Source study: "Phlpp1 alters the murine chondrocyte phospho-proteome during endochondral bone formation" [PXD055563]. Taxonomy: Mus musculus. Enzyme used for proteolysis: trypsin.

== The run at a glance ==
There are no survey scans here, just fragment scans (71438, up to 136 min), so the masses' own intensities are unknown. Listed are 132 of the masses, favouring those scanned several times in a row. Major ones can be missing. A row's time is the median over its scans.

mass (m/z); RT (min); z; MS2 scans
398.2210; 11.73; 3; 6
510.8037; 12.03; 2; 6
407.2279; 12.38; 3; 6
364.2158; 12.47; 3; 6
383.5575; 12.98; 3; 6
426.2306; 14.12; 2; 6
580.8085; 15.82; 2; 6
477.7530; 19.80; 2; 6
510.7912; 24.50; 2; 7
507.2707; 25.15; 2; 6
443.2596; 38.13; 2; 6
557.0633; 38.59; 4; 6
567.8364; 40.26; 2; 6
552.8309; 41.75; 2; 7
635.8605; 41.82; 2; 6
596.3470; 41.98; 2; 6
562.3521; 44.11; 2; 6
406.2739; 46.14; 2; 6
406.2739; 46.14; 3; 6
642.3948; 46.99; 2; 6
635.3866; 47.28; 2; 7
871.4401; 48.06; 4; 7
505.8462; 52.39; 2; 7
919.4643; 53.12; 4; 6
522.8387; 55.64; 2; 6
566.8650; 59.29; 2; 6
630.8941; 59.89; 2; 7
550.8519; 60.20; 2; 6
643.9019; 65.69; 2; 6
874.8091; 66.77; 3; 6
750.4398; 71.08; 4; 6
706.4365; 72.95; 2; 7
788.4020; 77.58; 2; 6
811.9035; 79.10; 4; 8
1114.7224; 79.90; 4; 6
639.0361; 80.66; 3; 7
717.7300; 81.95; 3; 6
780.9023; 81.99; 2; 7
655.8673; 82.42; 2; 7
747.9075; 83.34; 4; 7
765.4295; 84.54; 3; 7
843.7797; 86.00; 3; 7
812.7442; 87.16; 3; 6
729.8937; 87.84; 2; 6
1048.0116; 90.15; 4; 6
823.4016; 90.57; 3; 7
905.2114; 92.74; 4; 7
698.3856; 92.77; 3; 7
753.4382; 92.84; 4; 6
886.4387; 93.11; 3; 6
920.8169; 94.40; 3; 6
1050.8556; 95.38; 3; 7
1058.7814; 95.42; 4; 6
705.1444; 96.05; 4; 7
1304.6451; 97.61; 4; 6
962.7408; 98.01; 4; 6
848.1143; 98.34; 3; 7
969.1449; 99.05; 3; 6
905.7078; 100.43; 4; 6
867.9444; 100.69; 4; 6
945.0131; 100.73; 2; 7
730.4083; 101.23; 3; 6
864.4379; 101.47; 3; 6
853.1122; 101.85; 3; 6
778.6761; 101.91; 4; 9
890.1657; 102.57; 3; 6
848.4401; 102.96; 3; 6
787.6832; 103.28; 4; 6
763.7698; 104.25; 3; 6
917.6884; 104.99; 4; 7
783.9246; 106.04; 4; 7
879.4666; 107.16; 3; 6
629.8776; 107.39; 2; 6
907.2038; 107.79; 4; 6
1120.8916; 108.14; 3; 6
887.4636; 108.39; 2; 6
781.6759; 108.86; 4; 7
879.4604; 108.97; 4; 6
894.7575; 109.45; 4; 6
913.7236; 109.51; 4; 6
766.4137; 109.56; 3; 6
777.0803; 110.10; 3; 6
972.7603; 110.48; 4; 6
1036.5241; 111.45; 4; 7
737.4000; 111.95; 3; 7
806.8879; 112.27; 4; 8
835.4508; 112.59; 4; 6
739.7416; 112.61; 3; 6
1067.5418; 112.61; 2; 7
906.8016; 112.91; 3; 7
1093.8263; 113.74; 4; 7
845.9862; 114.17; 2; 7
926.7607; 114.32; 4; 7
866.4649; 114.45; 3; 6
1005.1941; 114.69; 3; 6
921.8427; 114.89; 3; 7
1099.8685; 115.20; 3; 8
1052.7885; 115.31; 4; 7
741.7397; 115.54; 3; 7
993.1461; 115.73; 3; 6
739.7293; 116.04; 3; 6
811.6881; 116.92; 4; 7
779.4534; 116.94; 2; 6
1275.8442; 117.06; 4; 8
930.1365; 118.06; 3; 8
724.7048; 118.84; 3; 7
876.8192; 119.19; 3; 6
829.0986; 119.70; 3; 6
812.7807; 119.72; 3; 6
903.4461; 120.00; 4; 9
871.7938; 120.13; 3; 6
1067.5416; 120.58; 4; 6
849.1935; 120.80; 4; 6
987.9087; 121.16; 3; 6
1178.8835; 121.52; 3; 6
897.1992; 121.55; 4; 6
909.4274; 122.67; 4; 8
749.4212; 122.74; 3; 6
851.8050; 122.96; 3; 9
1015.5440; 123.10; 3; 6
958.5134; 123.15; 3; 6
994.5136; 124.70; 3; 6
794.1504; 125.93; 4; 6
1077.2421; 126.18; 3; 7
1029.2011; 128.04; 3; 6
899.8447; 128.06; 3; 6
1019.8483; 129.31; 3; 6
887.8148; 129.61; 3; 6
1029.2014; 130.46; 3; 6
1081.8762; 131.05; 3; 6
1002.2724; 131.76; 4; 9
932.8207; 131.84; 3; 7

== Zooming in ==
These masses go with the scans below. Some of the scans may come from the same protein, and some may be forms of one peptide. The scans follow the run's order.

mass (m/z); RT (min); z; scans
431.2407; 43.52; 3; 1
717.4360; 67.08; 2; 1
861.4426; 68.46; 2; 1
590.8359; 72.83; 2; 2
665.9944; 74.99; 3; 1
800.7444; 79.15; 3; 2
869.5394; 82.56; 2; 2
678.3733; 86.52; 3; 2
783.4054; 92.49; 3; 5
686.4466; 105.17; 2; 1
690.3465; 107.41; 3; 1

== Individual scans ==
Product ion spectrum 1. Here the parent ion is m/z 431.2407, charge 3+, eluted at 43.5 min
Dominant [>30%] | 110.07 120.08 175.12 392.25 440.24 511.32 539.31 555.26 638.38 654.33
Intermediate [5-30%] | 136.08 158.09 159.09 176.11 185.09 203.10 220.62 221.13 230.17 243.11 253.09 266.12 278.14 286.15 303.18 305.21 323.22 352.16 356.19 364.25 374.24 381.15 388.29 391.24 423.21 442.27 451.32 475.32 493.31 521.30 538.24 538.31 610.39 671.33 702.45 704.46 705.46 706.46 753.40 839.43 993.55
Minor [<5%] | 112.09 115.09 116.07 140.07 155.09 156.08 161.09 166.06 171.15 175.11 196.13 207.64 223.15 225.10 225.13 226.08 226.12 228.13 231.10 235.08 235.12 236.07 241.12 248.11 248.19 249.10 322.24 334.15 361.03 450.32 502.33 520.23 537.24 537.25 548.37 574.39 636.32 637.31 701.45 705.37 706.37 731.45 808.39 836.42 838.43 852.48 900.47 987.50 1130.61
Marked peaks: y1 +R = 175.12; y2 +Q = 303.18; y3 +H = 440.24; y3^2 = 220.62; y4 +D = 555.26; y4^2 = 278.14; y5 +V = 654.33; y6 +V = 753.40; y7 +F = 900.47; b1 +[+304.2071]-S = 392.25; b2 +F = 539.31; b3 +V = 638.38; b5 +VD = 852.48; y1-17 = 158.09; y2-17 = 286.15; y3-17 = 423.21; y4-18 = 537.25; y4-17 = 538.24; y5-18 = 636.32; y5-17 = 637.31; b2-18 = 521.30; a1 = 364.25; a2 = 511.32; a3 = 610.39; DH-28 internal = 225.10; DH internal = 253.09; HQ internal = 266.12; VDH internal = 352.16; DHQ internal = 381.15; Imm-H = 110.07; Imm-R-17 = 112.09; Imm-F = 120.08; intact tag = 305.21
Proposed peptide: [+304.2071]-SFVVDHQR
Confidence: 0.99

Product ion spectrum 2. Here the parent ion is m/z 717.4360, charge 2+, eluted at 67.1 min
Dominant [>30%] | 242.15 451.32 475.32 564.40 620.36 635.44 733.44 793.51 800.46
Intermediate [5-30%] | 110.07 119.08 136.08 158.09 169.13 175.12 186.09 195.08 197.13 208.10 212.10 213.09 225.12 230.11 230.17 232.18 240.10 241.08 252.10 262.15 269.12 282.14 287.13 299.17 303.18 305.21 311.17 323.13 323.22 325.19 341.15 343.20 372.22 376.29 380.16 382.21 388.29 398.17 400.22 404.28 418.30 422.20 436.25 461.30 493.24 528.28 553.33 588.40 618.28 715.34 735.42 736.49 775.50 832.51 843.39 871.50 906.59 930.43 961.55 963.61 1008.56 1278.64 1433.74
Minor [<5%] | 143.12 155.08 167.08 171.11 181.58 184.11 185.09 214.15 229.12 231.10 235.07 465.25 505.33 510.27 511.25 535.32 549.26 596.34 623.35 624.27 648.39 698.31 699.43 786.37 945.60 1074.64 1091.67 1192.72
Marked peaks: y1 +K[+304.2071] = 451.32; y2 +L = 564.40; y3 +A = 635.44; y4 +T = 736.49; y5 +G = 793.51; y6 +L = 906.59; y7 +G = 963.61; y8 +Q = 1091.67; y9 +T = 1192.72; b2 +LQ = 242.15; b3 +T = 343.20; b5 +QG = 528.28; y5-18 = 775.50; y7-18 = 945.60; y8-17 = 1074.64; b2-17 = 225.12; b3-18 = 325.19; b5-18 = 510.27; b5-17 = 511.25; b6-18 = 623.35; a2 = 214.15; GTA-18 internal = 212.10; GTA internal = 230.11; TQG-18 internal = 269.12; TQG internal = 287.13; QGL internal = 299.17; TQGL internal = 400.22; intact tag = 305.21
Proposed peptide: LQTQGLGTALK[+304.2071]
Confidence: 0.99

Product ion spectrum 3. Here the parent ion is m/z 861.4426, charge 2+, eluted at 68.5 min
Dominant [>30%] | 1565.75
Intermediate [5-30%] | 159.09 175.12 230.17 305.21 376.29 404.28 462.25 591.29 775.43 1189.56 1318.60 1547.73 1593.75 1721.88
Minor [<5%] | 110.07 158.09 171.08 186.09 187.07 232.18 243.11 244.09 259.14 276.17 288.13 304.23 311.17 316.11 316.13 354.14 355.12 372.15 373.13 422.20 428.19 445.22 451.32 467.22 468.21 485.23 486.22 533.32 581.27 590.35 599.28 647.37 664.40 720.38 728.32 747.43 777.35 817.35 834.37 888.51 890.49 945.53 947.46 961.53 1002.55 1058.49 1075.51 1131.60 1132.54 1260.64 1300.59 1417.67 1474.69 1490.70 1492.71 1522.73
Marked peaks: y1 +R = 175.12; y2 +T = 276.17; y3 +W = 462.25; y4 +E = 591.29; y6 +GE = 777.35; y7 +G = 834.37; y8 +L = 947.46; y9 +Q = 1075.51; y10 +G = 1132.54; y11 +G = 1189.56; y12 +E = 1318.60; b1 +[+304.2071]-V = 404.28; b2 +E = 533.32; b3 +G = 590.35; b4 +G = 647.37; b5 +Q = 775.43; b6 +L = 888.51; b7 +G = 945.53; b8 +G = 1002.55; b9 +E = 1131.60; b10 +E = 1260.64; y1-17 = 158.09; y2-17 = 259.14; y3-17 = 445.22; y7-17 = 817.35; y9-17 = 1058.49; y12-18 = 1300.59; a1 = 376.29; a5 = 747.43; parent = 1721.88; GGQ internal = 243.11; EGG internal = 244.09; GEE internal = 316.11; EGGQ internal = 372.15; GGEE internal = 373.13; Imm-W = 159.09; intact tag = 305.21
Proposed peptide: [+304.2071]-VEGGQLGGEEWTR
Confidence: 0.99

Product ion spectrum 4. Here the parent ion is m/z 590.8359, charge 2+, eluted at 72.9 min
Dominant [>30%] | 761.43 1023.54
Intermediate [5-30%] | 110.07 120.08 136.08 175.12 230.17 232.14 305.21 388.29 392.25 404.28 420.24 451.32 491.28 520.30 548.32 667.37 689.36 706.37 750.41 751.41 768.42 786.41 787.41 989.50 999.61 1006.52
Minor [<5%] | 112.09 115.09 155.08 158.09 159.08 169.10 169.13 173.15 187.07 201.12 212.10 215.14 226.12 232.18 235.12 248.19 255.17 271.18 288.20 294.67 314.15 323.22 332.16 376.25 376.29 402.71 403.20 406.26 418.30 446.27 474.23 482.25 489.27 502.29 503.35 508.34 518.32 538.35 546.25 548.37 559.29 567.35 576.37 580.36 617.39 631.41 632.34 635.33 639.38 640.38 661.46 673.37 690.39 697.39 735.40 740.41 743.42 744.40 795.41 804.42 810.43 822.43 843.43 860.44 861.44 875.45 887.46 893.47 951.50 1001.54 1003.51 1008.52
Marked peaks: y1 +R = 175.12; y2 +L = 288.20; y4 +SA = 446.27; y6 +PF = 690.39; y7 +A = 761.43; b1 +[+304.2071]-D = 420.24; b2 +A = 491.28; b4 +PF = 735.40; b5 +S = 822.43; b6 +A = 893.47; y1-17 = 158.09; y2-17 = 271.18; y6-17 = 673.37; y7-18 = 743.42; y7-17 = 744.40; b5-18 = 804.42; b6-18 = 875.45; a1 = 392.25; PFS-18 internal = 314.15; PFS internal = 332.16; APFS internal = 403.20; Imm-R-17 = 112.09; Imm-F = 120.08; intact tag = 305.21
Proposed peptide: [+304.2071]-DAPFSALR
Confidence: 0.99
Probable second peptide in the scan: [+304.2071]-SQFTITPGSEQIR/3 at m/z 589.99, with b2 = 520.30; y5 = 632.34; b3 = 667.37; y6 = 689.36; b4 = 768.42; y7 = 786.41; y8 = 887.46

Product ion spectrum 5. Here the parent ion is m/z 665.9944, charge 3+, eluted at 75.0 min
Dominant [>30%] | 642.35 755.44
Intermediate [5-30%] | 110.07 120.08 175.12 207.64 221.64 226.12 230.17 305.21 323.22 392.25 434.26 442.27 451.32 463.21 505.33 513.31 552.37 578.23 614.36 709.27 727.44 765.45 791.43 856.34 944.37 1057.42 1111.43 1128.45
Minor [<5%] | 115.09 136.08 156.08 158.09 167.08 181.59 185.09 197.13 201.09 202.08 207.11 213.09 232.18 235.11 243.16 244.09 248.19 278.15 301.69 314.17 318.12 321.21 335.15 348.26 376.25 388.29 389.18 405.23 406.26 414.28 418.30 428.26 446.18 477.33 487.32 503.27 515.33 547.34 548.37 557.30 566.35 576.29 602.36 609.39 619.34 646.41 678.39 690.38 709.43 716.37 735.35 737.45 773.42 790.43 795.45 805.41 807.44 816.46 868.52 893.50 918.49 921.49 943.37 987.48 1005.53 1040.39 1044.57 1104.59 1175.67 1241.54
Marked peaks: y1 +R = 175.12; y2 +C[+57.0215] = 335.15; y3 +Q = 463.21; y4 +D = 578.23; y5 +M = 709.27; y6 +F = 856.34; y7 +S = 943.37; y8 +N = 1057.42; y9 +A = 1128.45; y10 +I = 1241.54; b1 +[+304.2071]-H = 442.27; b1^2 = 221.64; b2 +A = 513.31; b3 +E = 642.35; b4 +L = 755.44; b5 +I = 868.52; y1-17 = 158.09; y2-17 = 318.12; y3-17 = 446.18; y8-17 = 1040.39; y9-17 = 1111.43; a1 = 414.28; a3 = 614.36; a4 = 727.44; AE internal = 201.09; NS internal = 202.08; SF-28 internal = 207.11; SF internal = 235.11; DQ internal = 244.09; AEL internal = 314.17; Imm-H = 110.07; Imm-F = 120.08; intact tag = 305.21
Proposed peptide: [+304.2071]-HAELIANSFMDQC[+57.0215]R
Confidence: 0.99

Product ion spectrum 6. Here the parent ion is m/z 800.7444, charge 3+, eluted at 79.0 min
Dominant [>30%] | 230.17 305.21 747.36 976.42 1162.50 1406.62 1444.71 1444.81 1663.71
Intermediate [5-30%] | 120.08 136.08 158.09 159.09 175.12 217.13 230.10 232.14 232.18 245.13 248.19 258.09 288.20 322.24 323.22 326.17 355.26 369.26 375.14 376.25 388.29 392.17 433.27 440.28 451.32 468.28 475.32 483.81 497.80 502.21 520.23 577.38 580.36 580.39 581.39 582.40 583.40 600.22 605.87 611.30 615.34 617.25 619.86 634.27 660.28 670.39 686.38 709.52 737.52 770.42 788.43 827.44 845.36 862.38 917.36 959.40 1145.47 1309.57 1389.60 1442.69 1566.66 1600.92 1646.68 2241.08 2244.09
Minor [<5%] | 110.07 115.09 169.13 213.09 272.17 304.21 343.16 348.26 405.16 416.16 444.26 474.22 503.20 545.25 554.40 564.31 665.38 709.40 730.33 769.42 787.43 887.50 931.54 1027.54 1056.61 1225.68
Marked peaks: y1 +R = 175.12; y2 +G = 232.14; y3 +C[+57.0215] = 392.17; y4 +Q = 520.23; y5 +N = 634.27; y6 +I = 747.36; y7 +D = 862.38; y8 +N = 976.42; y9 +W = 1162.50; y10 +F = 1309.57; y11 +P = 1406.62; y12 +C[+57.0215] = 1566.66; y13 +P = 1663.71; b1 +[+304.2071]-K[+304.2071] = 737.52; b1^2 = 369.26; b3^2 +PC[+57.0215] = 497.80; b5^2 +PF = 619.86; b8^2 +WND = 827.44; y1-17 = 158.09; y3-17 = 375.14; y4-17 = 503.20; y5-17 = 617.25; y6-17 = 730.33; y7-17 = 845.36; y8-17 = 959.40; y9-17 = 1145.47; y11-17 = 1389.60; y13-17 = 1646.68; a1 = 709.52; PF-28 internal = 217.13; PC[+57.0215]-28 internal = 230.10; PF internal = 245.13; PC[+57.0215] internal = 258.09; NDI internal = 343.16; C[+57.0215]PF internal = 405.16; WND internal = 416.16; PC[+57.0215]PF internal = 502.21; PFWN internal = 545.25; PFWND internal = 660.28; Imm-F = 120.08; Imm-W = 159.09; intact tag = 305.21
Proposed peptide: [+304.2071]-K[+304.2071]PC[+57.0215]PFWNDINQC[+57.0215]GR
Confidence: 0.99

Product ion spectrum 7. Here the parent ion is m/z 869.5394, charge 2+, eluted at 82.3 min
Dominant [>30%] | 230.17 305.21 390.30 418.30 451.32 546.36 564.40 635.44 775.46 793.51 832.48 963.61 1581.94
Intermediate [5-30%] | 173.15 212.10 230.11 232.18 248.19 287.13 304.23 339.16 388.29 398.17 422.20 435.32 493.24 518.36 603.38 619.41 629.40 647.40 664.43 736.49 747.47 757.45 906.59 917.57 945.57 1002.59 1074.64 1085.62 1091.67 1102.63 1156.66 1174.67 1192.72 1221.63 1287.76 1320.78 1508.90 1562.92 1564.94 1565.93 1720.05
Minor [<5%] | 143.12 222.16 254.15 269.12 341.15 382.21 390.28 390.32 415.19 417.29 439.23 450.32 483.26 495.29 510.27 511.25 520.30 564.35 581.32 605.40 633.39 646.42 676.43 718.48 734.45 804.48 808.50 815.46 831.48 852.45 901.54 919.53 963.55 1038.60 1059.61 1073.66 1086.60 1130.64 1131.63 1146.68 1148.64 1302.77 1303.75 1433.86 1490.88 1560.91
Relative to scan 2, this peptide measures about 304.21 Da heavier. Shared peaks include scan 2's y2, y3, y4, y5, y6, y7, y8 and y9. Moved by the same mass: scan 2's b2 to 546.36, b3 to 647.40, b5 to 832.48.
Marked peaks: y1 +K[+304.2071] = 451.32; y2 +L = 564.40; y3 +A = 635.44; y4 +T = 736.49; y5 +G = 793.51; y6 +L = 906.59; y7 +G = 963.61; y8 +Q = 1091.67; y9 +T = 1192.72; y10 +Q = 1320.78; b1 +[+304.2071]-L = 418.30; b2 +Q = 546.36; b3 +T = 647.40; b4 +Q = 775.46; b5 +G = 832.48; b6 +L = 945.57; b7 +G = 1002.59; b9 +TA = 1174.67; b10 +L = 1287.76; y4-18 = 718.48; y8-18 = 1073.66; y8-17 = 1074.64; y10-18 = 1302.77; y10-17 = 1303.75; b3-18 = 629.40; b4-18 = 757.45; b5-17 = 815.46; b8-18 = 1085.62; b8-17 = 1086.60; b9-18 = 1156.66; a1 = 390.30; a2 = 518.36; a3 = 619.41; a4 = 747.47; a5 = 804.48; a6 = 917.57; a9 = 1146.68; QT-18 internal = 212.10; QT internal = 230.11; TQG-18 internal = 269.12; TQG internal = 287.13; QTQG internal = 415.19; intact tag = 305.21
Proposed peptide: [+304.2071]-LQTQGLGTALK[+304.2071]
Confidence: 0.99

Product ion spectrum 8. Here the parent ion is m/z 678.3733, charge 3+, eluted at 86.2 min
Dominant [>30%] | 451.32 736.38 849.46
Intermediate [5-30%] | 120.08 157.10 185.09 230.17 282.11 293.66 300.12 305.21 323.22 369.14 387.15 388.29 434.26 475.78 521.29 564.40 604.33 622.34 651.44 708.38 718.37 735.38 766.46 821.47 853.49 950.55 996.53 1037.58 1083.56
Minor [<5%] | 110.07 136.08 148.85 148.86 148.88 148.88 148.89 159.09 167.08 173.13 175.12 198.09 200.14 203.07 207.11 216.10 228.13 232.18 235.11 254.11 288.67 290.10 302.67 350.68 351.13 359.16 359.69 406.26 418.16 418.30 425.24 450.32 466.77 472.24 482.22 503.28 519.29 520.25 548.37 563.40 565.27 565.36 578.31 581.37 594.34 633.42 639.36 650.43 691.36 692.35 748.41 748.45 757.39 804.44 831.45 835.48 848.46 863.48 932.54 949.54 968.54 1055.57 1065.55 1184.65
Marked peaks: y1 +K[+304.2071] = 451.32; y2 +L = 564.40; y3 +S = 651.44; y4 +D = 766.46; y5 +S = 853.49; y6 +P = 950.55; y6^2 = 475.78; y7 +S = 1037.58; y7^2 = 519.29; y8 +F = 1184.65; b1 +[+304.2071]-E = 434.26; b2 +S = 521.29; b3 +T = 622.34; b4 +N = 736.38; b5 +I = 849.46; b6 +F = 996.53; b7 +S = 1083.56; y3-18 = 633.42; y4-18 = 748.45; y5-18 = 835.48; y6-18 = 932.54; y6-18^2 = 466.77; b2-18 = 503.28; b3-18 = 604.33; b4-18 = 718.37; b5-18 = 831.45; b7-18 = 1065.55; a1 = 406.26; a3 = 594.34; a4 = 708.38; a5 = 821.47; a6 = 968.54; a7 = 1055.57; SP-28 internal = 157.10; SP-18 internal = 167.08; SP internal = 185.09; TN-18 internal = 198.09; NI-28 internal = 200.14; SD internal = 203.07; FS-28 internal = 207.11; TN internal = 216.10; NI internal = 228.13; FS internal = 235.11; PSD-18 internal = 282.11; SDS internal = 290.10; PSD internal = 300.12; SPSD internal = 387.15; Imm-F = 120.08; intact tag = 305.21
Proposed peptide: [+304.2071]-ESTNIFSPSDSLK[+304.2071]
Confidence: 0.99

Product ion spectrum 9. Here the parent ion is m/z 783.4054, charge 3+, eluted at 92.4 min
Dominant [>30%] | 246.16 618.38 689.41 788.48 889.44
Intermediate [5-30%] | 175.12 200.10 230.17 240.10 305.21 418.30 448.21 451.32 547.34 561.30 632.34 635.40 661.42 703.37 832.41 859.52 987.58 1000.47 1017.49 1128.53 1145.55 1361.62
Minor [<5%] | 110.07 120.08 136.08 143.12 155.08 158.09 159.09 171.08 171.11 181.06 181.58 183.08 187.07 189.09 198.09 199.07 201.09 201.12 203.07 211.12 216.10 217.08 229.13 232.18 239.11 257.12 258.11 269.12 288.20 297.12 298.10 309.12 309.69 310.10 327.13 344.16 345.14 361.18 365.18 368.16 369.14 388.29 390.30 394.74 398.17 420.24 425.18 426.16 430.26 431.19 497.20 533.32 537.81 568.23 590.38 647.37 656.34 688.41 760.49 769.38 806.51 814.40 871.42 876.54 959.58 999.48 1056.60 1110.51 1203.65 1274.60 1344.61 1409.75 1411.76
Marked peaks: y1 +R = 175.12; y2 +A = 246.16; y3 +D = 361.18; y4 +S = 448.21; y5 +L = 561.30; y6 +A = 632.34; y7 +A = 703.37; y8 +E = 832.41; y9 +G = 889.44; y10 +Q = 1017.49; y11 +Q = 1145.55; y12 +E = 1274.60; y13 +S = 1361.62; b1 +[+304.2071]-L = 418.30; b2 +E = 547.34; b3 +A = 618.38; b4 +A = 689.41; b5 +V = 788.48; b6 +A = 859.52; b7 +Q = 987.58; b9 +SE = 1203.65; y1-17 = 158.09; y2-17 = 229.13; y3-17 = 344.16; y4-17 = 431.19; y4-17^2 = 216.10; y8-18 = 814.40; y9-18 = 871.42; y10-18 = 999.48; y10-17 = 1000.47; y11-17 = 1128.53; y13-17 = 1344.61; b8-18 = 1056.60; a1 = 390.30; a3 = 590.38; a4 = 661.42; a5 = 760.49; a7 = 959.58; AV-28 internal = 143.12; AV internal = 171.11; EA-18 internal = 183.08; GE internal = 187.07; SE-28 internal = 189.09; SE-18 internal = 199.07; AQ internal = 200.10; EA internal = 201.09; LS internal = 201.12; SD internal = 203.07; SE internal = 217.08; EQ-18 internal = 240.10; QQ internal = 257.12; EQ internal = 258.11; QSE-18 internal = 327.13; QSE internal = 345.14; intact tag = 305.21
Proposed peptide: [+304.2071]-LEAAVAQSEQQGEAALSDAR
Confidence: 0.99

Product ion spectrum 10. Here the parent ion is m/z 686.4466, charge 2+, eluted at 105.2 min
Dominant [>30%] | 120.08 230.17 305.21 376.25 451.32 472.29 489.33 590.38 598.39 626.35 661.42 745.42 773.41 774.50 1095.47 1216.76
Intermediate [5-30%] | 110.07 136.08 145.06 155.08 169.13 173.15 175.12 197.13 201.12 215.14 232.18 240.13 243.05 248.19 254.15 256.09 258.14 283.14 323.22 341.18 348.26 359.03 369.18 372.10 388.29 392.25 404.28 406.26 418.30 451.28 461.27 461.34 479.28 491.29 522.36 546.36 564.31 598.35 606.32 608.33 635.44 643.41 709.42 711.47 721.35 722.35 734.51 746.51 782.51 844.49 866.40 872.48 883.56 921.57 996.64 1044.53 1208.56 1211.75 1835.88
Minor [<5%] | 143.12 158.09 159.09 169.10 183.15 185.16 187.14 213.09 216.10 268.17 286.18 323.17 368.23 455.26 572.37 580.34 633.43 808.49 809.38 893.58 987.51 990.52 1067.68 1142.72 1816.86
Marked peaks: y1 +K[+304.2071] = 451.32; y2 +F = 598.39; y3 +L = 711.47; y4 +A = 782.51; y5 +T = 883.56; y6 +L = 996.64; b1 +[+304.2071]-A = 376.25; b2 +L = 489.33; b3 +T = 590.38; b4 +A = 661.42; b5 +L = 774.50; b6 +F = 921.57; b3-18 = 572.37; b4-18 = 643.41; a1 = 348.26; a2 = 461.34; a4 = 633.43; a5 = 746.51; a6 = 893.58; LTA-18 internal = 268.17; LTA internal = 286.18; Imm-F = 120.08; intact tag = 305.21
Proposed peptide: [+304.2071]-ALTALFK[+304.2071]
Confidence: 0.99

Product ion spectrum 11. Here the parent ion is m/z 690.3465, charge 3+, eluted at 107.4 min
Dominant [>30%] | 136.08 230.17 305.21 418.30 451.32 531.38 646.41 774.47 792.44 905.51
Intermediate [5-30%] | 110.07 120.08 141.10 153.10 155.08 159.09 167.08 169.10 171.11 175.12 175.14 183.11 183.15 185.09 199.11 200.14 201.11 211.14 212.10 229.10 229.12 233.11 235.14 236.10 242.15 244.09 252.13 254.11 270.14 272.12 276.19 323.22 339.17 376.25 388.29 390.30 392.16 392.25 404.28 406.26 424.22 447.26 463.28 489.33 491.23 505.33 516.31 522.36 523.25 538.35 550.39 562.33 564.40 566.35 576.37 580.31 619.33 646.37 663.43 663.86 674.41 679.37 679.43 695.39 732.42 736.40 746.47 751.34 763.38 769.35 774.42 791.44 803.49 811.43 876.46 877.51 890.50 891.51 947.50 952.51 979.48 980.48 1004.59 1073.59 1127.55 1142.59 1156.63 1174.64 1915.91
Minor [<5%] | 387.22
Marked peaks: y2 +VD = 233.11; b1 +[+304.2071]-I = 418.30; b2 +L = 531.38; b3 +D = 646.41; b4 +Q = 774.47; b5 +M = 905.51; b7 +PA = 1073.59; b8 +T = 1174.64; b8-18 = 1156.63; a1 = 390.30; a4 = 746.47; a5 = 877.51; PAT-18 internal = 252.13; PSS-18 internal = 254.11; PAT internal = 270.14; PSS internal = 272.12; PMY internal = 392.16; Imm-Y = 136.08; intact tag = 305.21
Proposed peptide: [+304.2071]-ILDQMPATPSSPMYVD
Confidence: 0.99

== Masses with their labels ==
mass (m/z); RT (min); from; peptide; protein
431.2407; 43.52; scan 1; [+304.2071]-SFVVDHQR; Sptlc1
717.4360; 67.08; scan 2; LQTQGLGTALK[+304.2071]; Ero1a (or a close relative)
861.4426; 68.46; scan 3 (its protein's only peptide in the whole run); [+304.2071]-VEGGQLGGEEWTR; Shc1 (rests on one peptide)
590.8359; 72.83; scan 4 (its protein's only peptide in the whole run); [+304.2071]-DAPFSALR; Akap17a (rests on one peptide)
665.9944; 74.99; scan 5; [+304.2071]-HAELIANSFMDQC[+57.0215]R; Atxn10
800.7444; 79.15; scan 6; [+304.2071]-K[+304.2071]PC[+57.0215]PFWNDINQC[+57.0215]GR; Ero1a
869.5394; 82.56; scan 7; [+304.2071]-LQTQGLGTALK[+304.2071]; Ero1a (or a close relative)
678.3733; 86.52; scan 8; [+304.2071]-ESTNIFSPSDSLK[+304.2071]; Atxn10
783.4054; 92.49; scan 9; [+304.2071]-LEAAVAQSEQQGEAALSDAR; -
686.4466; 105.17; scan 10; [+304.2071]-ALTALFK[+304.2071]; Atxn10
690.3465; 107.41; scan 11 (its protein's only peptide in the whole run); [+304.2071]-ILDQMPATPSSPMYVD; Map2k4 (rests on one peptide)

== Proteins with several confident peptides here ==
- Scans 2, 6 and 7: 2 peptides of ERO1-like protein alpha (Ero1a, Q8R180). These scans cover residues 83-96 and 399-409 of its 464 residues. 1 of the peptides could also come from a close relative.
- Scans 5, 8 and 10: 3 peptides of Ataxin-10 (Atxn10, P28658). These scans cover residues 28-34, 271-284 and 346-358 of its 475 residues.